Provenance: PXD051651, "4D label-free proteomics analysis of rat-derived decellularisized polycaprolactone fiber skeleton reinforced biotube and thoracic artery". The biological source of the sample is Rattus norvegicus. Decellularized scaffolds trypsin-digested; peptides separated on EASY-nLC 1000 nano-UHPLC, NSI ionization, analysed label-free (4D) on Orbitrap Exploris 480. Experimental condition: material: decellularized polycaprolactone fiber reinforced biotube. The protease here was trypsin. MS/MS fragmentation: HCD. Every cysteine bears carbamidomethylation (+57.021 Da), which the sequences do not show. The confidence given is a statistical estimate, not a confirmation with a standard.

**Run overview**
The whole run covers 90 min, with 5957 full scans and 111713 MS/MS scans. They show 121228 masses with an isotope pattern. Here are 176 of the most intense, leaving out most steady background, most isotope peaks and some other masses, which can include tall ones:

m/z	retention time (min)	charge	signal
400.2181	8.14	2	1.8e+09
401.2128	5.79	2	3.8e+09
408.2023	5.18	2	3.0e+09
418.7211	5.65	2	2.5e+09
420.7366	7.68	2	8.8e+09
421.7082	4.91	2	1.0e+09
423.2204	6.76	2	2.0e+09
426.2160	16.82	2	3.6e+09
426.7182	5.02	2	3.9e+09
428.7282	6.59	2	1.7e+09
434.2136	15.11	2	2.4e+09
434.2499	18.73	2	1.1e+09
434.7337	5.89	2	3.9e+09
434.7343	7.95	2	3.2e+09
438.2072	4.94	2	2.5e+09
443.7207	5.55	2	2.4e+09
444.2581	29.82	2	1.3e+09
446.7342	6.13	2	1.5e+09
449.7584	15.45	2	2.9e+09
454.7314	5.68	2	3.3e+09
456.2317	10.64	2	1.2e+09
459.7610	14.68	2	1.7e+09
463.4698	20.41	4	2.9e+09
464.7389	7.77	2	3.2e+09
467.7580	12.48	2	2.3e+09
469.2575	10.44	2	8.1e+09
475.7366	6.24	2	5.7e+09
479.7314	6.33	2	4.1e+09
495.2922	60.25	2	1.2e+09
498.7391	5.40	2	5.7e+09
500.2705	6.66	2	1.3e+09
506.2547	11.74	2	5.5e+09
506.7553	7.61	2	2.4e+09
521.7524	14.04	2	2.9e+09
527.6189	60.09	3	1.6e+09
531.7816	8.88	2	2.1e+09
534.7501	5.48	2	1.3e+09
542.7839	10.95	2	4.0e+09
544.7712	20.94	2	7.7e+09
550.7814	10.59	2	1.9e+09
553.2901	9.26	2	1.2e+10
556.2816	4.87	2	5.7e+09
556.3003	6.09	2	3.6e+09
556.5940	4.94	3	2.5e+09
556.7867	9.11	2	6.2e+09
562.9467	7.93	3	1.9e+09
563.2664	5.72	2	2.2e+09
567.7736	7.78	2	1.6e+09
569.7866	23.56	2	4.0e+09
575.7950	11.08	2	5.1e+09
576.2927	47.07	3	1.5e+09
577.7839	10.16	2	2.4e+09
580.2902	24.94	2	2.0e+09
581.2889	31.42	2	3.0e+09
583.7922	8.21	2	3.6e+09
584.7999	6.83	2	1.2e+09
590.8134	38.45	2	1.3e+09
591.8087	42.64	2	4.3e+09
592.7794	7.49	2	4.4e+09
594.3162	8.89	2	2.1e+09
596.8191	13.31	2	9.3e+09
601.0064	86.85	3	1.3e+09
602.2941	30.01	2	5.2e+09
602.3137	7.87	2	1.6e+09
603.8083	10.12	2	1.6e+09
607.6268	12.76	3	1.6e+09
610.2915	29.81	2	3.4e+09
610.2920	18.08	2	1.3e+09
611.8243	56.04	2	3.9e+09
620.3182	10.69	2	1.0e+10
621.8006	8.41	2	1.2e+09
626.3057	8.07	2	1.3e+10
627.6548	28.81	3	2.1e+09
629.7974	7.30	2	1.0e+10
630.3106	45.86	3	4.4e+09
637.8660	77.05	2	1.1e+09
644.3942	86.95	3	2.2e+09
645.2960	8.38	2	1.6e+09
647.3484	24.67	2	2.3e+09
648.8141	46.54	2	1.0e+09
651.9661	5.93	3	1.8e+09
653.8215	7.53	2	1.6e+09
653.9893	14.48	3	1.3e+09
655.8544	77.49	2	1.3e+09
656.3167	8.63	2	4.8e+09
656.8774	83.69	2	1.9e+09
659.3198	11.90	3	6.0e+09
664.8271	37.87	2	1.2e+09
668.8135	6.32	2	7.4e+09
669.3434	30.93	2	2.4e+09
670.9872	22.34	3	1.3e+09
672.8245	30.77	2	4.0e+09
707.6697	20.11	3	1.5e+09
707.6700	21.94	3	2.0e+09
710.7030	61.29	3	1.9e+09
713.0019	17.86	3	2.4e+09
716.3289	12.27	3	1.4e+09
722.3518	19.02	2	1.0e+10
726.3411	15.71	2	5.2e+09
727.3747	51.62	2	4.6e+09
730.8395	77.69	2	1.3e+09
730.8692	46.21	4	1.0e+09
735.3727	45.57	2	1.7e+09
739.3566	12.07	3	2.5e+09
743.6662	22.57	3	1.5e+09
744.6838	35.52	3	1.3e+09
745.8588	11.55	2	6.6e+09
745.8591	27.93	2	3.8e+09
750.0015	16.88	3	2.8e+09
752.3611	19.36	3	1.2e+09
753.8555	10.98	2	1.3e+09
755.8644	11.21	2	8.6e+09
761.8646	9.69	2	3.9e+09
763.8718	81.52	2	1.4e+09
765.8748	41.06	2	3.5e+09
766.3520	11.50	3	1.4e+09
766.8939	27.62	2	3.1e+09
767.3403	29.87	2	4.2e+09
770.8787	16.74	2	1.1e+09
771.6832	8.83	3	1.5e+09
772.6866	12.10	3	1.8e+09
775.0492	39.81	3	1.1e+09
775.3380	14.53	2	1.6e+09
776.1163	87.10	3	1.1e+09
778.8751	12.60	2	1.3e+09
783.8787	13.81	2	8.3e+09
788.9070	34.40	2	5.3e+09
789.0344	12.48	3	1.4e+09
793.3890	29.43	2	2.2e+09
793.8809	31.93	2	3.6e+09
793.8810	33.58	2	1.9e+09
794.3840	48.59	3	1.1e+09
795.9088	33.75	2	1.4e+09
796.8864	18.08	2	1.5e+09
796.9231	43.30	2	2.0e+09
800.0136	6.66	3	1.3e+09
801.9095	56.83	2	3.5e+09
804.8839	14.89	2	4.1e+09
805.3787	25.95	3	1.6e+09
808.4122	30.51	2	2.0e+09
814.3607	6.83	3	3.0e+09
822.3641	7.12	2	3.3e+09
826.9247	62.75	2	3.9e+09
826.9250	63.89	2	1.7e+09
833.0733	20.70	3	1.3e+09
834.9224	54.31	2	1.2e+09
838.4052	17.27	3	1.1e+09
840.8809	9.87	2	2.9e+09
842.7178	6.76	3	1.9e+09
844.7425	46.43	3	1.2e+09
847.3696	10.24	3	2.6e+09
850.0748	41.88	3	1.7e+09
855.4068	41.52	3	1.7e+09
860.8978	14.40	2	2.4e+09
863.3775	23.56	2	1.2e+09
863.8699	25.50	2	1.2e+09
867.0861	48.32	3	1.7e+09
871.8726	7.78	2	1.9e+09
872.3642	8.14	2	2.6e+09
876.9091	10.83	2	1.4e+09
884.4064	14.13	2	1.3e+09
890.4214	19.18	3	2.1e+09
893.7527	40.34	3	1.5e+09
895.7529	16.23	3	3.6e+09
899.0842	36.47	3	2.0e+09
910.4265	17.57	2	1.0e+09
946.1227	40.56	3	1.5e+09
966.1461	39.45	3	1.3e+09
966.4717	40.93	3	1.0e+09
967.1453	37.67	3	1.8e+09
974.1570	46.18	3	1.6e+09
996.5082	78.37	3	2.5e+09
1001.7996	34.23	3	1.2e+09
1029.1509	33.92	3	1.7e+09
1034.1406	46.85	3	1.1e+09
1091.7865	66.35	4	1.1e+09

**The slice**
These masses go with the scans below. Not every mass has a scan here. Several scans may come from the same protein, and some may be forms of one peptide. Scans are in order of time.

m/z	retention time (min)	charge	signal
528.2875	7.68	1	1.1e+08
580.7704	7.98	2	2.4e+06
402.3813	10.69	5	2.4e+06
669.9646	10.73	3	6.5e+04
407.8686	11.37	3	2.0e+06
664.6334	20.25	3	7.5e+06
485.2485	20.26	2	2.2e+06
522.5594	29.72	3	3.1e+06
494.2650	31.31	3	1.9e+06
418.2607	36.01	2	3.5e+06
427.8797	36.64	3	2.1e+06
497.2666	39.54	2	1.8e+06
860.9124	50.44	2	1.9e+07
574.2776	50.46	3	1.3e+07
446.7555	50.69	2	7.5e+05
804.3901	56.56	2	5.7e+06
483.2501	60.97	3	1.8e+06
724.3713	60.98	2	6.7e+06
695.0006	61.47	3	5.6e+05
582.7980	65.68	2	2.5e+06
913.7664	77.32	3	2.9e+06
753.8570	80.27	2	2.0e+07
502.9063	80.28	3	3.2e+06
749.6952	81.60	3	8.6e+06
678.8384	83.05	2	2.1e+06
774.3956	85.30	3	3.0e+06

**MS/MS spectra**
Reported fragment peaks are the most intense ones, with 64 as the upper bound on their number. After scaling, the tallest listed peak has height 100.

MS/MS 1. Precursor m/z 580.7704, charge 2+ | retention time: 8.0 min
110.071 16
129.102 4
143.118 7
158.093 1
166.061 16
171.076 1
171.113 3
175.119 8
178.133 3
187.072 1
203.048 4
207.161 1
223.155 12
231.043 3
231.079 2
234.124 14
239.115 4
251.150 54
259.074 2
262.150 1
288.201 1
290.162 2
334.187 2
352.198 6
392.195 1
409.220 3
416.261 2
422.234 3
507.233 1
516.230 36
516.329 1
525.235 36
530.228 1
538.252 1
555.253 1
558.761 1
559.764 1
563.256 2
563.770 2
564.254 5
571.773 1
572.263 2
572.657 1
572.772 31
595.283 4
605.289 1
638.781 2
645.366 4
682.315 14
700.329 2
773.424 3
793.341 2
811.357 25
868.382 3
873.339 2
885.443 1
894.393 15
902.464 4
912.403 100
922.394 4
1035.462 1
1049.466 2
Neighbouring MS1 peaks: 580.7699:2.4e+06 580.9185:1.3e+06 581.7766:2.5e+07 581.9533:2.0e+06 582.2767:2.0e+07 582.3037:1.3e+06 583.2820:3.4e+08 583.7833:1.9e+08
Best match: M(+15.99)E(-18.01)EQTQQIR
Est. probability: 40%
From: Apolipoprotein E (Apoe, P02650), if the peptide is right
Assigned peaks: 175.119 y1 | 288.201 y2 | 416.261 y3 | 645.366 y5 | 773.424 y6 | 902.464 y7 | 259.074 b2 | 873.339 b7 | 158.093 y1-NH3 | 885.443 y7-NH3 | 231.079 a2 | 572.263 precursor-NH3 2+

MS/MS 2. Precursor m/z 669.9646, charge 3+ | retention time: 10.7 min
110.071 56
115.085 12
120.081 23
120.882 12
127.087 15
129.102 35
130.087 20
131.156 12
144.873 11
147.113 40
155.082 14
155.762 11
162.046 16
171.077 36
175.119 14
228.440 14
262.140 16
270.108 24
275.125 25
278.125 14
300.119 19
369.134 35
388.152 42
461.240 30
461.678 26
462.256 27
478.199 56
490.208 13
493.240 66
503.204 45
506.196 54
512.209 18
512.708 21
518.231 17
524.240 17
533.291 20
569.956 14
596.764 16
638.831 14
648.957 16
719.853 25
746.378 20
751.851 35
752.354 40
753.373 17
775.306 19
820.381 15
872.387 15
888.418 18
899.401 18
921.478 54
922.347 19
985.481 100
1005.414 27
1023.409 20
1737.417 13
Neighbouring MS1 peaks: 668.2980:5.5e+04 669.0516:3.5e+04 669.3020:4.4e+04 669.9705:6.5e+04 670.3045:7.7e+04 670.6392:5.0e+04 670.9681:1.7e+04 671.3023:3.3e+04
Best match: ACHHPGDFTPAM(+15.99)HASLDK
Est. probability: 90%
Lower-ranked matches: ACHHPGDFTP(+15.99)AMHASLDK - 5%
From: Hemoglobin subunit alpha-1/2 (Hba1, P01946) (or a close relative)
Assigned peaks (top candidate): 147.113 y1 | 262.140 y2 | 462.256 y4 | 533.291 y5 | 888.418 y8 | 985.481 y9 | 493.240 y9 2+ | 751.851 y14 2+ | 820.381 y15 2+ | 369.134 b3 | 506.196 b4 | 775.306 b7 | 388.152 b7 2+ | 461.678 b8 2+ | 1023.409 b9 | 512.209 b9 2+ | 129.102 y1-H2O | 130.087 y1-NH3 | 921.478 y9-CH4SO | 461.240 y9-CH4SO 2+ | 719.853 y14-CH4SO 2+ | 1005.414 b9-H2O | 503.204 b9-H2O 2+ | 478.199 a4 | 127.087 internal PG-CO | 155.082 internal PG | 270.108 internal PGD | 275.125 internal HH | 110.071 imm H | 120.081 imm F | 512.708 b9 2+ isotope | 752.354 y14 2+ isotope

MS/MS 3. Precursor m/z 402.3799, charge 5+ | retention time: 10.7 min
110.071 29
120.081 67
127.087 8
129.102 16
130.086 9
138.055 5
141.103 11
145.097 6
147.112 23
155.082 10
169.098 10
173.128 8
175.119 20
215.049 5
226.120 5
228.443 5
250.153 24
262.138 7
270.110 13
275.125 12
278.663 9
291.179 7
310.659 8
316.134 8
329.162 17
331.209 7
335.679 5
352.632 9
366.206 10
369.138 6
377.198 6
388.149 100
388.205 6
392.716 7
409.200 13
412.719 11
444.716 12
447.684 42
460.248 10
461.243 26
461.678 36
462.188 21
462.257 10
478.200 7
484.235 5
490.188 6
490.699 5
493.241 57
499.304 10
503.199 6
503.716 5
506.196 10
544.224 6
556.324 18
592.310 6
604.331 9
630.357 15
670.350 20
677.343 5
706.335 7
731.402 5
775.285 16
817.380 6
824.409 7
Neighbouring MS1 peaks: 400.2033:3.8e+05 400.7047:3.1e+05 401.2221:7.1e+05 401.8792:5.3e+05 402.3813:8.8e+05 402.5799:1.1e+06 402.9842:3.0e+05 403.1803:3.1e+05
The same neutral mass as scan 2, at another charge and at about the same time. Recurring here: scan 2's b3, b4, b7 2+, b8 2+, y1, y2, y4 and y9 2+.
Best match: ACHHPGDFTPAM(+15.99)HASLDK
Est. probability: 98%
From: Hemoglobin subunit alpha-1/2 (Hba1, P01946) (or a close relative)
Assigned peaks: 147.112 y1 | 262.138 y2 | 462.257 y4 | 670.350 y6 | 335.679 y6 2+ | 817.380 y7 | 409.200 y7 2+ | 444.716 y8 2+ | 493.241 y9 2+ | 329.162 y9 3+ | 369.138 b3 | 506.196 b4 | 775.285 b7 | 388.149 b7 2+ | 461.678 b8 2+ | 129.102 y1-H2O | 130.086 y1-NH3 | 377.198 y7-CH4SO 2+ | 461.243 y9-CH4SO 2+ | 484.235 y9-H2O 2+ | 503.199 b9-H2O 2+ | 478.200 a4 | 127.087 internal PG-CO | 141.103 internal PA-CO | 155.082 internal PG | 169.098 internal PA | 270.110 internal PGD | 275.125 internal HH | 316.134 internal PAM(+15.99) | 110.071 imm H | 120.081 imm F

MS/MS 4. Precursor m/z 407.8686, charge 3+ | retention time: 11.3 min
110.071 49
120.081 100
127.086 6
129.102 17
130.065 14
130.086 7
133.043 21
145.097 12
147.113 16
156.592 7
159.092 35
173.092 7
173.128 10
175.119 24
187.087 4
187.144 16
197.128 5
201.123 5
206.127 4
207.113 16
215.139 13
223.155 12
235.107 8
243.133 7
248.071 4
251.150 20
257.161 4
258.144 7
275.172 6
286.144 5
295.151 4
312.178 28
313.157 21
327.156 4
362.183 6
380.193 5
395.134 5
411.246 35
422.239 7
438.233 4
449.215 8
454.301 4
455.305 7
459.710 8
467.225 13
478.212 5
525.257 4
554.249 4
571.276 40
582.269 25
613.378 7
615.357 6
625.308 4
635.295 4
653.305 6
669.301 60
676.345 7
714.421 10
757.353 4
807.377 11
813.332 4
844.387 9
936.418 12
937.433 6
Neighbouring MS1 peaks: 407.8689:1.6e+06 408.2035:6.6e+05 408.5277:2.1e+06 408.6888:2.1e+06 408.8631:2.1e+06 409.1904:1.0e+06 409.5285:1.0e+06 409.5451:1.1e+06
Best match: ATIEMTHYQK
Est. probability: 99%
From: OXA1L, mitochondrial inner membrane protein (Oxa1l, D3ZRH1)
Assigned peaks: 147.113 y1 | 275.172 y2 | 438.233 y3 | 676.345 y5 | 807.377 y6 | 936.418 y7 | 525.257 y8 2+ | 173.092 b2 | 129.102 y1-H2O | 130.086 y1-NH3 | 257.161 y2-H2O | 258.144 y2-NH3 | 459.710 y7-H2O 2+ | 145.097 a2 | 110.071 imm H
Likely also present: HLESWCVHR, 3+, precursor 408.53. Ions: 175.119 y1 | 251.150 b2 | 312.178 y2 | 380.193 b3 | 411.246 y3 | 467.225 b4 | 571.276 y4 | 653.305 b5 | 757.353 y5 | 813.332 b6 | 844.387 y6

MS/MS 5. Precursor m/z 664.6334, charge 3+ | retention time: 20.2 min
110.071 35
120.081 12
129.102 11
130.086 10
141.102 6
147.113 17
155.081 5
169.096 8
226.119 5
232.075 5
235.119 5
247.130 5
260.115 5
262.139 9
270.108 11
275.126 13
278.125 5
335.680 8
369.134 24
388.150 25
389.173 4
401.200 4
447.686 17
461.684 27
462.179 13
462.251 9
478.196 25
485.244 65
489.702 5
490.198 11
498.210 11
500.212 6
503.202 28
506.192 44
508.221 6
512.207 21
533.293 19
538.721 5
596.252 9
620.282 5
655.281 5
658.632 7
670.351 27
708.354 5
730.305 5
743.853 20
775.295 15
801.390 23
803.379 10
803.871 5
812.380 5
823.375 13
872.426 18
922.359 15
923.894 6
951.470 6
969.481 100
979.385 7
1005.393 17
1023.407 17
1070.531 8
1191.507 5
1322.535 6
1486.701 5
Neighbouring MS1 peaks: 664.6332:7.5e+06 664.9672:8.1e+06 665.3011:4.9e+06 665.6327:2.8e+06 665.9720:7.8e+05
Compared with scan 3, the neutral mass is about 15.98 Da lighter. Recurring here: scan 3's b7, b7 2+, b8 2+, y1, y2, y4, y6 and y6 2+. Moved by the same mass, divided by the ion's charge: that scan's y7 to 801.390, y7 2+ to 401.200, y9 2+ to 485.244.
Best match: ACHHPGDFTPAMHASLDK
Est. probability: 99%
From: Hemoglobin subunit alpha-1/2 (Hba1, P01946) (or a close relative)
Assigned peaks: 147.113 y1 | 262.139 y2 | 462.251 y4 | 533.293 y5 | 670.351 y6 | 335.680 y6 2+ | 801.390 y7 | 401.200 y7 2+ | 872.426 y8 | 969.481 y9 | 485.244 y9 2+ | 1070.531 y10 | 1486.701 y14 | 743.853 y14 2+ | 812.380 y15 2+ | 232.075 b2 | 369.134 b3 | 506.192 b4 | 775.295 b7 | 388.150 b7 2+ | 922.359 b8 | 461.684 b8 2+ | 1023.407 b9 | 512.207 b9 2+ | 1191.507 b11 | 596.252 b11 2+ | 1322.535 b12 | 730.305 b13 2+ | 129.102 y1-H2O | 130.086 y1-NH3 | 951.470 y9-H2O | 803.379 y15-H2O 2+ | 803.871 y15-NH3 2+ | 1005.393 b9-H2O | 503.202 b9-H2O 2+ | 478.196 a4 | 658.632 precursor-H2O 3+ | 141.102 internal PA-CO | 155.081 internal PG | 169.096 internal PA | 235.119 internal HP | 247.130 internal HH-CO | 270.108 internal PGD | 275.126 internal HH | 110.071 imm H | 120.081 imm F

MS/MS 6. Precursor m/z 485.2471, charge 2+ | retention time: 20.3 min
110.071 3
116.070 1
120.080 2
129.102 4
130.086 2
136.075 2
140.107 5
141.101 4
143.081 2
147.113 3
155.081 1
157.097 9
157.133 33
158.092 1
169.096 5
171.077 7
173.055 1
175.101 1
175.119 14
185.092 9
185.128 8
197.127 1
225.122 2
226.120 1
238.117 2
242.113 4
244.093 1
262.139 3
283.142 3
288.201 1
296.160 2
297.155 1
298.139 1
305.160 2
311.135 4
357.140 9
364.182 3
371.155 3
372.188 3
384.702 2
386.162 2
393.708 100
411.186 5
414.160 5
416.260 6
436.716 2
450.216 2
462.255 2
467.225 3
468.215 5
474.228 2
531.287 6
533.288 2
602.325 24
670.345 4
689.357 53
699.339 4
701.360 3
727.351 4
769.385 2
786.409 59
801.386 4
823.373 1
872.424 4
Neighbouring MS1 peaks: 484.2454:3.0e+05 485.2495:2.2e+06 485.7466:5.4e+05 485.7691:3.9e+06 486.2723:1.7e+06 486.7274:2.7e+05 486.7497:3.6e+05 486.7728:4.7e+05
Compared with scan 5, the neutral mass is about 1022.40 Da lighter. The peaks in common include that scan's y1, y2, y4, y5, y6, y7 and y8.
Best match: PAMHASLDK
Est. probability: 90%
From: Hemoglobin subunit alpha-1/2 (Hba1, P01946) (or a close relative)
Assigned peaks: 147.113 y1 | 262.139 y2 | 462.255 y4 | 533.288 y5 | 670.345 y6 | 801.386 y7 | 872.424 y8 | 436.716 y8 2+ | 169.096 b2 | 298.139 b6 2+ | 823.373 b8 | 129.102 y1-H2O | 130.086 y1-NH3 | 141.101 a2 | 110.071 imm H

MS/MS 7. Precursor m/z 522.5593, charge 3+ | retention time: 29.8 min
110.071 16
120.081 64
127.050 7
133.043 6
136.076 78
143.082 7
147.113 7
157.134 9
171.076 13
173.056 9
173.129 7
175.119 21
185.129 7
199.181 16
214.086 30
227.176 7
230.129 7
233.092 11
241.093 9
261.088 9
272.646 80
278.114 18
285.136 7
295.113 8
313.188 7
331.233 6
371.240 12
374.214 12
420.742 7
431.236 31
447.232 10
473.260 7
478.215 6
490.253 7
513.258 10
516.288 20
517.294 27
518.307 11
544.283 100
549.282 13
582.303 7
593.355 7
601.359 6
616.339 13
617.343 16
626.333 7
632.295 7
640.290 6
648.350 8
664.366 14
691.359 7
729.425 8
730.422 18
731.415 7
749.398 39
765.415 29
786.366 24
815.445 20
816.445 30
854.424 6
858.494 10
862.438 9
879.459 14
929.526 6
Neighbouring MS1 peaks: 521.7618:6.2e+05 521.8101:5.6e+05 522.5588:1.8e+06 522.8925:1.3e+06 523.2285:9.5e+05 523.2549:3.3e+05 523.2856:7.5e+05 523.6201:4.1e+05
Best match: unknown
Seems to contain ions of: YNTFGEALK, 2+, precursor 521.76. Ions: 147.113 y1 | 278.114 b2 | 331.233 y3 | 517.294 y5 | 664.366 y6 | 765.415 y7 | 879.459 y8

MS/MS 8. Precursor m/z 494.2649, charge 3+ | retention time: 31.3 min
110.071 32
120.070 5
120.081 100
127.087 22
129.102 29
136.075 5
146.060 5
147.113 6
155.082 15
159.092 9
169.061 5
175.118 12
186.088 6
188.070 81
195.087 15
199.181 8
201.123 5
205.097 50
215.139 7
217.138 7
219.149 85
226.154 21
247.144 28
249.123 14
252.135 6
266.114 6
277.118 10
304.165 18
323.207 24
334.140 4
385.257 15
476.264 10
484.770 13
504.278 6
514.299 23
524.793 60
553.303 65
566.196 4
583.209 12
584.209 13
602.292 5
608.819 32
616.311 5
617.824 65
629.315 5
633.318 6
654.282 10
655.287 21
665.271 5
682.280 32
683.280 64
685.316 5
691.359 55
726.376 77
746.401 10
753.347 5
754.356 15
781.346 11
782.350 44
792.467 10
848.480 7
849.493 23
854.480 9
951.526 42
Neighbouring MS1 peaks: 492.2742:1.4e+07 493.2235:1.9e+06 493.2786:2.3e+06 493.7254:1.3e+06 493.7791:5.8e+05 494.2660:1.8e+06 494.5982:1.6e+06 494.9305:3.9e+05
Best match: VFEGPPKPDEPLR
Est. probability: 99%
From: Neutral cholesterol ester hydrolase 1 (Nceh1, B2GV54)
Assigned peaks: 175.118 y1 | 385.257 y3 | 514.299 y4 | 726.376 y6 | 854.480 y7 | 951.526 y8 | 476.264 y8 2+ | 524.793 y9 2+ | 553.303 y10 2+ | 617.824 y11 2+ | 691.359 y12 2+ | 247.144 b2 | 608.819 y11-H2O 2+ | 219.149 a2 | 127.087 internal GP-CO | 155.082 internal GP | 226.154 internal PK | 249.123 internal FE-CO | 252.135 internal GPP | 277.118 internal FE | 323.207 internal PPK | 334.140 internal FEG | 120.081 imm F

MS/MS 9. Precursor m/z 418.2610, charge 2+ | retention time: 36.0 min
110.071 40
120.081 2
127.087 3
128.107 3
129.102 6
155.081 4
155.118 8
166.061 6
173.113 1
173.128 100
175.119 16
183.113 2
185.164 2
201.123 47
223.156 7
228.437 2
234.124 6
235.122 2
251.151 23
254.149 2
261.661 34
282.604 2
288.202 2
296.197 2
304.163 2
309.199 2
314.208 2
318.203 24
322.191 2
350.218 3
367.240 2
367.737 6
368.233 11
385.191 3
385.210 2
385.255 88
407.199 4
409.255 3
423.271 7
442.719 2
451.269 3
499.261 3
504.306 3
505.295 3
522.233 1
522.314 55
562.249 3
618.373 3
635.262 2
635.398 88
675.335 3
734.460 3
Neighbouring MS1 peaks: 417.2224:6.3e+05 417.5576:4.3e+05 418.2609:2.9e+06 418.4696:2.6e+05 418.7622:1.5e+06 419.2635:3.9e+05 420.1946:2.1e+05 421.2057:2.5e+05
Best match: TVLHPLR
Est. probability: 99%
From: Protein YIPF5 (Yipf5, Q5XID0)
Assigned peaks: 175.119 y1 | 288.202 y2 | 385.255 y3 | 522.314 y4 | 261.661 y4 2+ | 635.398 y5 | 318.203 y5 2+ | 734.460 y6 | 367.737 y6 2+ | 201.123 b2 | 314.208 b3 | 451.269 b4 | 368.233 y3-NH3 | 504.306 y4-H2O | 618.373 y5-NH3 | 183.113 b2-H2O | 296.197 b3-H2O | 173.128 a2 | 423.271 a4 | 409.255 precursor-H2O 2+ | 223.156 internal LH-CO | 251.151 internal LH | 350.218 internal VLH | 110.071 imm H

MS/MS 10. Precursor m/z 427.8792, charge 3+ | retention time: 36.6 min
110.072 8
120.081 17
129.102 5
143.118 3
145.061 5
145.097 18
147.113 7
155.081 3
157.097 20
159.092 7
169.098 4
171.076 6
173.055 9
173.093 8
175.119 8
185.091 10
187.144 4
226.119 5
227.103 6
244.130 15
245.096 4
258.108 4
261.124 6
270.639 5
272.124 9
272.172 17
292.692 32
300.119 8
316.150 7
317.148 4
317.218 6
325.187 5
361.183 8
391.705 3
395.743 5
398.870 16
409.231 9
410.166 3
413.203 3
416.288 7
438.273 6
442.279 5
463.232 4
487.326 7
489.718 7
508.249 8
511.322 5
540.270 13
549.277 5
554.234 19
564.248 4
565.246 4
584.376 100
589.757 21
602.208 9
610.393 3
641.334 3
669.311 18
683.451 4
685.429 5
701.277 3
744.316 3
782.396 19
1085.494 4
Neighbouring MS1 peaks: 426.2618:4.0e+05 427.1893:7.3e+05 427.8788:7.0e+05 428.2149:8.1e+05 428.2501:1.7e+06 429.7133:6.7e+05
Best match: SPSDILEMHPR
Est. probability: 99%
From: Selenoprotein I (Selenoi, B4F7D7)
Assigned peaks: 175.119 y1 | 272.172 y2 | 409.231 y3 | 540.270 y4 | 270.639 y4 2+ | 669.311 y5 | 782.396 y6 | 391.705 y6 2+ | 549.277 y9 2+ | 398.870 y10 3+ | 185.091 b2 | 272.124 b3 | 157.097 a2 | 244.130 a3 | 300.119 internal PSD | 316.150 internal SDI | 413.203 internal PSDI | 110.072 imm H

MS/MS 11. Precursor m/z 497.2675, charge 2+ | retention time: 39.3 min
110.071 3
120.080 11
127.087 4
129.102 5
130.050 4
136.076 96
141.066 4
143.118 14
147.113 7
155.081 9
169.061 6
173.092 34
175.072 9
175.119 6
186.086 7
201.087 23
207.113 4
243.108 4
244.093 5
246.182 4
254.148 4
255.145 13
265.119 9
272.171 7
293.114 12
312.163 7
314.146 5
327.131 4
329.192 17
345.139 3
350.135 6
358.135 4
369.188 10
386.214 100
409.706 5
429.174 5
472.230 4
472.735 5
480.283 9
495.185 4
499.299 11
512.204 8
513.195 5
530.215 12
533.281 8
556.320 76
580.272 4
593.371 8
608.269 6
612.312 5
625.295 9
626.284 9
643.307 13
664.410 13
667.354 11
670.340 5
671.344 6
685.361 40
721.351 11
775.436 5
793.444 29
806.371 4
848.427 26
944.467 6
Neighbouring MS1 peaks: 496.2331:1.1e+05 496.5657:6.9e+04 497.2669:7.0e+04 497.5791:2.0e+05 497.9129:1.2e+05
Best match: AEEALSFVK
Est. probability: 99%
From: FUN14 domain-containing protein 2 (Fundc2, D3ZAQ0)
Assigned peaks: 147.113 y1 | 246.182 y2 | 480.283 y4 | 593.371 y5 | 664.410 y6 | 793.444 y7 | 201.087 b2 | 129.102 y1-H2O | 775.436 y7-H2O | 173.092 a2 | 120.080 imm F

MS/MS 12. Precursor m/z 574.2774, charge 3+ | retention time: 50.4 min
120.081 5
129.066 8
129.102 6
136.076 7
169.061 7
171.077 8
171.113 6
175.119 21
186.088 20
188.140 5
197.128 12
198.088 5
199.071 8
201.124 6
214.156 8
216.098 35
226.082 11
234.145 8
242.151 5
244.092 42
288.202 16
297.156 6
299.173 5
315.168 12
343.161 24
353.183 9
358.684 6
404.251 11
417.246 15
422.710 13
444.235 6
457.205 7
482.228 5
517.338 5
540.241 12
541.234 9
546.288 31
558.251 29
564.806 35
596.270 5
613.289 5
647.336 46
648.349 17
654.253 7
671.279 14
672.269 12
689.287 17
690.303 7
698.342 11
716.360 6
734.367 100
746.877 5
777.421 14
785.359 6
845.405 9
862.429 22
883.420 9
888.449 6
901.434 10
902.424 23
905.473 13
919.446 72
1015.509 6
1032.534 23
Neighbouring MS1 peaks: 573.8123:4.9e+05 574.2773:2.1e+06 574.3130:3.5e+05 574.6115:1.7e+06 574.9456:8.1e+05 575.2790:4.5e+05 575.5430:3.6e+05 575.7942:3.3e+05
Best match: NEVNTMLGQSTEELR
Est. probability: 99%
From: Apolipoprotein E (Apoe, P02650)
Assigned peaks: 175.119 y1 | 288.202 y2 | 417.246 y3 | 546.288 y4 | 647.336 y5 | 734.367 y6 | 862.429 y7 | 919.446 y8 | 1032.534 y9 | 244.092 b2 | 343.161 b3 | 457.205 b4 | 558.251 b5 | 689.287 b6 | 716.360 y6-H2O | 358.684 y6-H2O 2+ | 845.405 y7-NH3 | 422.710 y7-H2O 2+ | 901.434 y8-H2O | 902.424 y8-NH3 | 1015.509 y9-NH3 | 226.082 b2-H2O | 540.241 b5-H2O | 671.279 b6-H2O | 672.269 b6-NH3 | 216.098 a2 | 315.168 a3 | 171.113 internal LG | 186.088 internal GQ | 299.173 internal LGQ

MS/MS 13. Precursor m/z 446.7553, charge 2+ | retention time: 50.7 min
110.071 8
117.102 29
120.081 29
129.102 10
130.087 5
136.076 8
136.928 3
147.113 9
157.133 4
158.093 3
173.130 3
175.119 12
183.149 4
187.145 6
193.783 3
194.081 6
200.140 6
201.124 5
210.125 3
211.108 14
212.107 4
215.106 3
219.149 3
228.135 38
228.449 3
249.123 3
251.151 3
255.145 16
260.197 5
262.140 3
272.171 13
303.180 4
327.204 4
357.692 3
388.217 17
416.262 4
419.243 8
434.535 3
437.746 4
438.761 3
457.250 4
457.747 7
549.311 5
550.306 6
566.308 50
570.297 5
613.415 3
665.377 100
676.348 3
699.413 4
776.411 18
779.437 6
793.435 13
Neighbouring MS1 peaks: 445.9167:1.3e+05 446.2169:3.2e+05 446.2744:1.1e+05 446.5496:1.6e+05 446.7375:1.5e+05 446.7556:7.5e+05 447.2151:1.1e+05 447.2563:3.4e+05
Best match: VQVFFPR
Est. probability: 99%
From: Serpin B12 (Serpinb8, A6JSW1)
Assigned peaks: 175.119 y1 | 272.171 y2 | 419.243 y3 | 566.308 y4 | 665.377 y5 | 793.435 y6 | 228.135 b2 | 327.204 b3 | 158.093 y1-NH3 | 255.145 y2-NH3 | 776.411 y6-NH3 | 210.125 b2-H2O | 211.108 b2-NH3 | 200.140 a2 | 437.746 precursor-H2O 2+ | 120.081 imm F

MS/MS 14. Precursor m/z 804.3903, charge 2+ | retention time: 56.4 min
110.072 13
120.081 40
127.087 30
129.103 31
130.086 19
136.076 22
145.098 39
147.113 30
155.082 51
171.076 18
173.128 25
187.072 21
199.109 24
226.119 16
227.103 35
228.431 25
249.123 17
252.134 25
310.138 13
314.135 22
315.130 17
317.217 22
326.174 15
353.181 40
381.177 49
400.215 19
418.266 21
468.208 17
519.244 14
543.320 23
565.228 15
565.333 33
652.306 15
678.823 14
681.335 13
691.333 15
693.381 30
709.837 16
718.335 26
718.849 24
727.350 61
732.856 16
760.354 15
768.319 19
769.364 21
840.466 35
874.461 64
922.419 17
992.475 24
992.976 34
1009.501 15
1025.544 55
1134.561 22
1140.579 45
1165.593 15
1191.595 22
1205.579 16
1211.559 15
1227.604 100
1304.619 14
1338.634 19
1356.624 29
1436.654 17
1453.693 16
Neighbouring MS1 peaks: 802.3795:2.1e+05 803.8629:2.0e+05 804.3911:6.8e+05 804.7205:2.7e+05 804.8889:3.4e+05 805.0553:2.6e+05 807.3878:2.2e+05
Best match: (+26.02)-AGPESDGQFQFTGIK
Est. probability: 90%
From: ATP synthase F(0) complex subunit k, mitochondrial (Atp5mk, Q9JJW3)
Assigned peaks: 147.113 y1 | 317.217 y3 | 418.266 y4 | 565.333 y5 | 840.466 y7 | 1025.544 y9 | 1140.579 y10 | 1227.604 y11 | 1356.624 y12 | 678.823 y12 2+ | 1453.693 y13 | 727.350 y13 2+ | 155.082 b2 | 252.134 b3 | 381.177 b4 | 468.208 b5 | 768.319 b8 | 129.103 y1-H2O | 130.086 y1-NH3 | 1338.634 y12-H2O | 1436.654 y13-NH3 | 718.335 y13-H2O 2+ | 718.849 y13-NH3 2+ | 565.228 b6-H2O | 127.087 a2 | 353.181 a4 | 199.109 internal PE-CO | 227.103 internal PE | 249.123 internal FT | 314.135 internal PES | 120.081 imm F

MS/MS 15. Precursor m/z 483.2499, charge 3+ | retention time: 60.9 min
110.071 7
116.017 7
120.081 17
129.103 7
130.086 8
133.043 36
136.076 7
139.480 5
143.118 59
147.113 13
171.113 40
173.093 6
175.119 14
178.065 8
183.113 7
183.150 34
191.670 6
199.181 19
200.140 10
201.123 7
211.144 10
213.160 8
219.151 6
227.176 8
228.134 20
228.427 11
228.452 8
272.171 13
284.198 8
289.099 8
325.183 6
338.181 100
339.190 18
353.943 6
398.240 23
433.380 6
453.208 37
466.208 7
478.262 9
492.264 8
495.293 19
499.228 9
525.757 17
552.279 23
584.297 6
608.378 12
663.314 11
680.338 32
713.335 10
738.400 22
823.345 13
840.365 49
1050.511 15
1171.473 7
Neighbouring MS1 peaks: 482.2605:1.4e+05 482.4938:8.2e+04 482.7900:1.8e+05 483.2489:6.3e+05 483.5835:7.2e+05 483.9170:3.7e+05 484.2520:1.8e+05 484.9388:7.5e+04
Best match: AVLNPLCQVDYR
Est. probability: 99%
From: Protein transport protein SEC23 (Sec23a, F7F6X6)
Assigned peaks: 175.119 y1 | 338.181 y2 | 453.208 y3 | 552.279 y4 | 680.338 y5 | 840.365 y6 | 1050.511 y8 | 525.757 y8 2+ | 171.113 b2 | 284.198 b3 | 398.240 b4 | 495.293 b5 | 608.378 b6 | 663.314 y5-NH3 | 823.345 y6-NH3 | 478.262 b5-NH3 | 143.118 a2 | 183.150 internal PL-CO | 200.140 internal LN-CO | 211.144 internal PL | 213.160 internal VL | 228.134 internal LN | 289.099 internal CQ | 133.043 imm C(cam) | 136.076 imm Y

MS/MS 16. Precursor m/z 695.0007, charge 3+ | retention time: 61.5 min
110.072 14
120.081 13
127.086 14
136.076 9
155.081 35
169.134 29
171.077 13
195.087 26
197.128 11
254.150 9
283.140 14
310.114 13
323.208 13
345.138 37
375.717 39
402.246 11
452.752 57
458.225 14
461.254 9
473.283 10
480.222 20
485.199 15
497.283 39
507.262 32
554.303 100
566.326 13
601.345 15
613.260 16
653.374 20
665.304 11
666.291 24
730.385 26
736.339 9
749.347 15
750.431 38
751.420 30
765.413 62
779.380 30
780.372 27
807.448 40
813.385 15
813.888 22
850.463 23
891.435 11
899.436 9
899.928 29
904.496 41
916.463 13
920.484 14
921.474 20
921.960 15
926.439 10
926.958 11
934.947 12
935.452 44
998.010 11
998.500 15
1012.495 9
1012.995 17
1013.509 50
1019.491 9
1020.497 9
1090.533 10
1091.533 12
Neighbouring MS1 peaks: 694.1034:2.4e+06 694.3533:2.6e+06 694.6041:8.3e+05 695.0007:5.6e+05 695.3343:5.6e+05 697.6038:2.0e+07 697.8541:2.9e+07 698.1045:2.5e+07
Best match: TDQLPGQSDQPWEQALNR
Est. probability: 99%
From: Apolipoprotein E (Apoe, P02650)
Assigned peaks: 402.246 y3 | 473.283 y4 | 601.345 y5 | 730.385 y6 | 916.463 y7 | 1013.509 y8 | 507.262 y8 2+ | 813.385 y14 2+ | 345.138 b3 | 458.225 b4 | 899.436 y7-NH3 | 813.888 y14 2+ isotope

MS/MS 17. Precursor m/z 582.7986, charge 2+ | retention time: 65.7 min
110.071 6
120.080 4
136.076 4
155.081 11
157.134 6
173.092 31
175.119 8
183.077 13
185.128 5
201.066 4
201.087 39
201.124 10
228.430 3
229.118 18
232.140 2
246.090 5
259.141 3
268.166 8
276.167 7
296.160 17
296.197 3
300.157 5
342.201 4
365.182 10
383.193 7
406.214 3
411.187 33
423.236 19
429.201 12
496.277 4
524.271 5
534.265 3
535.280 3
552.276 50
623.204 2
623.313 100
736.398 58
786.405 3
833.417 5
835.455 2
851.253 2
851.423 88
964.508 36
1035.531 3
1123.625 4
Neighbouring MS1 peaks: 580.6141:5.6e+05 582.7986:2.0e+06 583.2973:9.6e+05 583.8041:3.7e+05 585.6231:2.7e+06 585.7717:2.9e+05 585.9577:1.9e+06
Best match: EALDLAEFTR
Est. probability: 99%
From: FUN14 domain-containing protein 2 (Fundc2, D3ZAQ0)
Assigned peaks: 175.119 y1 | 276.167 y2 | 423.236 y3 | 552.276 y4 | 623.313 y5 | 736.398 y6 | 851.423 y7 | 964.508 y8 | 1035.531 y9 | 201.087 b2 | 429.201 b4 | 259.141 y2-NH3 | 406.214 y3-NH3 | 534.265 y4-H2O | 833.417 y7-H2O | 183.077 b2-H2O | 296.160 b3-H2O | 411.187 b4-H2O | 524.271 b5-H2O | 173.092 a2 | 157.134 internal AL-CO | 185.128 internal AL | 201.124 internal LD-CO | 229.118 internal LD | 300.157 internal ALD | 342.201 internal LDL | 120.080 imm F

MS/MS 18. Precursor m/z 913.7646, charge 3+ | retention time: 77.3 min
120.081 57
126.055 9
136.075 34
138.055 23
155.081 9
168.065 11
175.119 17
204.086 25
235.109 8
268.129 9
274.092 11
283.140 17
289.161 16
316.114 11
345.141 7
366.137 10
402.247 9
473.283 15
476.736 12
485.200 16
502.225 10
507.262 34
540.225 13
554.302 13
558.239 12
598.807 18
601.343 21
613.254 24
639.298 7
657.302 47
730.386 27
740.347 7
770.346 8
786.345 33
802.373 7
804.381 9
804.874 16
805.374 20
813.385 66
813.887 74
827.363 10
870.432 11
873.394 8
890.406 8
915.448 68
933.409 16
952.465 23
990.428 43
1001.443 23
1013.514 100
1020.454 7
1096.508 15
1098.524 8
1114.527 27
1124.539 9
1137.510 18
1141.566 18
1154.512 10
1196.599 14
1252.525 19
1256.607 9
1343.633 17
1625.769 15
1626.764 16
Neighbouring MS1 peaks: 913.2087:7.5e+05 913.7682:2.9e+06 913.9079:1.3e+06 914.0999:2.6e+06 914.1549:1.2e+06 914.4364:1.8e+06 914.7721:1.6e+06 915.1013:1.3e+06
Relative to scan 16, this peptide measures about 656.29 Da heavier. Shared peaks include that scan's y3, y4, y5, y6, y8, y8 2+ and y14 2+. Shifted by that mass: scan 16's b3 to 1001.443 (b9 here), b4 to 1114.527 (b10 here).
Best match: EGELEVTDQLPGQSDQPWEQALNR
Est. probability: 99%
From: Apolipoprotein E (Apoe, P02650)
Assigned peaks: 175.119 y1 | 289.161 y2 | 402.247 y3 | 473.283 y4 | 601.343 y5 | 730.386 y6 | 1013.514 y8 | 507.262 y8 2+ | 1141.566 y9 | 1256.607 y10 | 1343.633 y11 | 1625.769 y14 | 813.385 y14 2+ | 316.114 b3 | 558.239 b5 | 657.302 b6 | 873.394 b8 | 1001.443 b9 | 1114.527 b10 | 1124.539 y9-NH3 | 804.381 y14-H2O 2+ | 804.874 y14-NH3 2+ | 540.225 b5-H2O | 639.298 b6-H2O | 740.347 b7-H2O | 1096.508 b10-H2O | 155.081 internal PG | 283.140 internal PGQ | 345.141 internal TDQ | 485.200 internal PGQSD | 613.254 internal PGQSDQ | 805.374 y14-NH3 2+ isotope | 813.887 y14 2+ isotope | 1626.764 y14 isotope

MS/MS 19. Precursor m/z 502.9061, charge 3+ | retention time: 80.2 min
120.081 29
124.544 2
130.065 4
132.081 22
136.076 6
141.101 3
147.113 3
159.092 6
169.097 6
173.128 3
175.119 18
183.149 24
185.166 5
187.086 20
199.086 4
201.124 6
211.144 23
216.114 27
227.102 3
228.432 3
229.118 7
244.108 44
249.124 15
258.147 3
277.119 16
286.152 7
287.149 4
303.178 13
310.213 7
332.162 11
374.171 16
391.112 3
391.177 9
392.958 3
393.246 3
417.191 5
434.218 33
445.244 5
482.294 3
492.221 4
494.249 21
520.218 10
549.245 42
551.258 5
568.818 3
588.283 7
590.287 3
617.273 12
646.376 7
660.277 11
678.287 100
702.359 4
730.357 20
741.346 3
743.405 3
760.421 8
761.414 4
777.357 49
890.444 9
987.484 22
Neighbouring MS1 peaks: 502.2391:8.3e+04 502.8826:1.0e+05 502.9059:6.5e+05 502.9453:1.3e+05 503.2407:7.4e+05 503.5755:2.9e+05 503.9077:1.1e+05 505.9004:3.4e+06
Best match: GWFEPLVEDMQR
Est. probability: 99%
From: Apolipoprotein E (Apoe, P02650)
Assigned peaks: 175.119 y1 | 303.178 y2 | 434.218 y3 | 549.245 y4 | 678.287 y5 | 777.357 y6 | 890.444 y7 | 987.484 y8 | 494.249 y8 2+ | 244.108 b2 | 391.177 b3 | 520.218 b4 | 617.273 b5 | 730.357 b6 | 286.152 y2-NH3 | 417.191 y3-NH3 | 660.277 y5-H2O | 216.114 a2 | 492.221 a4 | 702.359 a6 | 183.149 internal PL-CO | 201.124 internal VE-CO | 211.144 internal PL | 227.102 internal EP | 229.118 internal VE | 249.124 internal FE-CO | 277.119 internal FE | 310.213 internal PLV | 374.171 internal FEP | 120.081 imm F | 159.092 imm W

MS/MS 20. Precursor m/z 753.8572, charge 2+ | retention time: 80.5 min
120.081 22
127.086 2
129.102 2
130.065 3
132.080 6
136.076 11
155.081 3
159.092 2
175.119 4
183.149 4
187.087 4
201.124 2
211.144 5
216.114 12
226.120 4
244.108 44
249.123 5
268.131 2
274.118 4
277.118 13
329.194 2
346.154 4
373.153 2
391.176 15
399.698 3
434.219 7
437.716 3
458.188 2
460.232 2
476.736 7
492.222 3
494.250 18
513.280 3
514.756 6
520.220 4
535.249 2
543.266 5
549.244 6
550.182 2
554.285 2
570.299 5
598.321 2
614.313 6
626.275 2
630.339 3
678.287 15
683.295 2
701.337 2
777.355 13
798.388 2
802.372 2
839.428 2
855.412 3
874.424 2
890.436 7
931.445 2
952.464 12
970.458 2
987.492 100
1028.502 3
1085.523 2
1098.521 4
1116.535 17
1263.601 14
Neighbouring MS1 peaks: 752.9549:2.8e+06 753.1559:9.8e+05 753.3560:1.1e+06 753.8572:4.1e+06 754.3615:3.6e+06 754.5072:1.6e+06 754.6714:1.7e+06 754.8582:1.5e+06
The same neutral mass as scan 19, at another charge and at about the same time. Shared peaks include scan 19's y1, y3, y4, y5, y6, y7, y8 and y8 2+.
Best match: GWFEPLVEDMQR
Est. probability: 99%
From: Apolipoprotein E (Apoe, P02650)
Assigned peaks: 175.119 y1 | 434.219 y3 | 549.244 y4 | 678.287 y5 | 777.355 y6 | 890.436 y7 | 987.492 y8 | 494.250 y8 2+ | 1116.535 y9 | 1263.601 y10 | 244.108 b2 | 391.176 b3 | 520.220 b4 | 970.458 y8-NH3 | 1098.521 y9-H2O | 216.114 a2 | 492.222 a4 | 183.149 internal PL-CO | 211.144 internal PL | 249.123 internal FE-CO | 277.118 internal FE | 554.285 internal PLVED | 120.081 imm F | 159.092 imm W

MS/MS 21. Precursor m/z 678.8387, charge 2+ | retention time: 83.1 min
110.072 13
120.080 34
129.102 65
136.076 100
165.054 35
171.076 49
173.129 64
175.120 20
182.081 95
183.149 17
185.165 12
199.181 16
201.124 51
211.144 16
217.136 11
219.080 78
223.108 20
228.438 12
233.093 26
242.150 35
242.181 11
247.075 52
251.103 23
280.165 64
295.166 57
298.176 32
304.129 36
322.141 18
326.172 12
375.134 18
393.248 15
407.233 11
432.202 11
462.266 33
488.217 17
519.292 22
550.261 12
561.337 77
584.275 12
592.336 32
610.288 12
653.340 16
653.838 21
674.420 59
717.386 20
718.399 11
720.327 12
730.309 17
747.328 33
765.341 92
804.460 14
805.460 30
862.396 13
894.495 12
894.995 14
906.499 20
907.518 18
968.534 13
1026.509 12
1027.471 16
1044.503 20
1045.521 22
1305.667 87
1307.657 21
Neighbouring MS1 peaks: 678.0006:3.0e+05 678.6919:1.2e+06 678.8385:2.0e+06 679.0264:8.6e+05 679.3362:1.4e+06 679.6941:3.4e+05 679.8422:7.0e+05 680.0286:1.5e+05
Best match: YSALDTNPLSLY
Est. probability: 99%
From: Selenoprotein I (Selenoi, B4F7D7)
Assigned peaks: 182.081 y1 | 295.166 y2 | 592.336 y5 | 251.103 b2 | 322.141 b3 | 765.341 b7 | 862.396 b8 | 233.093 b2-H2O | 304.129 b3-H2O | 747.328 b7-H2O | 1044.503 b10-H2O | 223.108 a2 | 280.165 internal PLS-H2O | 298.176 internal PLS | 136.076 imm Y

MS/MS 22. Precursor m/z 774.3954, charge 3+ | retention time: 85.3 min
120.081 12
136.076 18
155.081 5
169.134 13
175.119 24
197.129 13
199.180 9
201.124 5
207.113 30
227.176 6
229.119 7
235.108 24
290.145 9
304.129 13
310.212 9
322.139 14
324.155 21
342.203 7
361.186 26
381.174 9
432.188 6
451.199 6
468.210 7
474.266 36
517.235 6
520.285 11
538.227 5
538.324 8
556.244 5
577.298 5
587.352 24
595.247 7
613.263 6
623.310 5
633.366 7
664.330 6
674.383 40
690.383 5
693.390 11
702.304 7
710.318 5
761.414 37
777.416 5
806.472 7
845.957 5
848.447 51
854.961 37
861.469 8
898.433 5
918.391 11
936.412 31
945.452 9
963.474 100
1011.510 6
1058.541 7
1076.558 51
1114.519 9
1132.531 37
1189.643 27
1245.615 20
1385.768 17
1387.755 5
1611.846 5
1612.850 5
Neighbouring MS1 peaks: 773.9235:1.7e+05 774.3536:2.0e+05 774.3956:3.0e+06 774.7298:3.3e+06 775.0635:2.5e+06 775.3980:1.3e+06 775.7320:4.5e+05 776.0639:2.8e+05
Best match: AYSFSGPPEPVLLDSSSILADR
Est. probability: 99%
From: Protein transport protein SEC23 (Sec23a, F7F6X6)
Assigned peaks: 175.119 y1 | 290.145 y2 | 361.186 y3 | 474.266 y4 | 587.352 y5 | 674.383 y6 | 761.414 y7 | 848.447 y8 | 963.474 y9 | 1076.558 y10 | 1189.643 y11 | 1385.768 y13 | 693.390 y13 2+ | 1611.846 y15 | 854.961 y16 2+ | 235.108 b2 | 322.139 b3 | 556.244 b5 | 613.263 b6 | 710.318 b7 | 936.412 b9 | 1132.531 b11 | 1245.615 b12 | 1058.541 y10-H2O | 845.957 y16-H2O 2+ | 304.129 b3-H2O | 451.199 b4-H2O | 538.227 b5-H2O | 595.247 b6-H2O | 918.391 b9-H2O | 1114.519 b11-H2O | 207.113 a2 | 155.081 internal GP | 169.134 internal PV-CO | 197.129 internal PV | 199.180 internal LL-CO | 201.124 internal SI | 227.176 internal LL | 229.119 internal LD | 310.212 internal PVL | 324.155 internal PPE | 342.203 internal LLD | 381.174 internal GPPE | 538.324 internal PVLLD | 120.081 imm F | 136.076 imm Y | 1612.850 y15 isotope

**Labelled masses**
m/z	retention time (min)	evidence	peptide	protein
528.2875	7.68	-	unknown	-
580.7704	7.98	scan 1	M(+15.99)E(-18.01)EQTQQIR (only a guess)	Apoe, if the peptide is right
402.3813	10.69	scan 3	ACHHPGDFTPAM(+15.99)HASLDK	Hba1 (or a close relative)
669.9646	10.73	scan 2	ACHHPGDFTPAM(+15.99)HASLDK (site uncertain)	Hba1 (or a close relative)
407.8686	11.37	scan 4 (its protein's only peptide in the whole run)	ATIEMTHYQK	Oxa1l (rests on one peptide)
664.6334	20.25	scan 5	ACHHPGDFTPAMHASLDK	Hba1 (or a close relative)
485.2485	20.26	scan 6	PAMHASLDK	Hba1 (or a close relative)
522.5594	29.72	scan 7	unknown	-
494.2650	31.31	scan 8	VFEGPPKPDEPLR	Nceh1
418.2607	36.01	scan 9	TVLHPLR	Yipf5
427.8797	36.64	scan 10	SPSDILEMHPR	Selenoi
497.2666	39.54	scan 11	AEEALSFVK	Fundc2
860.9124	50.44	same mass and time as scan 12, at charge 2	NEVNTMLGQSTEELR	Apoe
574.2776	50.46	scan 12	NEVNTMLGQSTEELR	Apoe
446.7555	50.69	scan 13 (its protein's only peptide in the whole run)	VQVFFPR	Serpinb8 (rests on one peptide)
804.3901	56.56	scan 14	(+26.02)-AGPESDGQFQFTGIK	Atp5mk
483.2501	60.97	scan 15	AVLNPLCQVDYR	Sec23a
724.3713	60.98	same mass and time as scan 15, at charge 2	AVLNPLCQVDYR	Sec23a
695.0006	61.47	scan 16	TDQLPGQSDQPWEQALNR	Apoe
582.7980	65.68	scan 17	EALDLAEFTR	Fundc2
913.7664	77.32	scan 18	EGELEVTDQLPGQSDQPWEQALNR	Apoe
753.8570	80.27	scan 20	GWFEPLVEDMQR	Apoe
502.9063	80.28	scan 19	GWFEPLVEDMQR	Apoe
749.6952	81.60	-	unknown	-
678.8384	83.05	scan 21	YSALDTNPLSLY	Selenoi
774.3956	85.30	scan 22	AYSFSGPPEPVLLDSSSILADR	Sec23a

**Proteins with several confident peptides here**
- Scans 2, 3, 5 and 6: 2 peptides of Hemoglobin subunit alpha-1/2 (Hba1, P01946). These scans cover residues 111-128 of its 142 residues.
- Scans 10 and 21: 2 peptides of Selenoprotein I (Selenoi, B4F7D7). These scans cover residues 120-131 and 380-390 of its 487 residues.
- Scans 11 and 17: 2 peptides of FUN14 domain-containing protein 2 (Fundc2, D3ZAQ0). These scans cover residues 109-118 and 219-227 of its 246 residues.
- Scans 12, 16, 18, 19 and 20: 4 peptides of Apolipoprotein E (Apoe, P02650). These scans cover residues 19-42, 130-144 and 273-284 of its 312 residues. Scan 1 may belong here too.
- Scans 15 and 22: 2 peptides of Protein transport protein SEC23 (Sec23a, F7F6X6). These scans cover residues 68-79 and 625-646 of its 765 residues.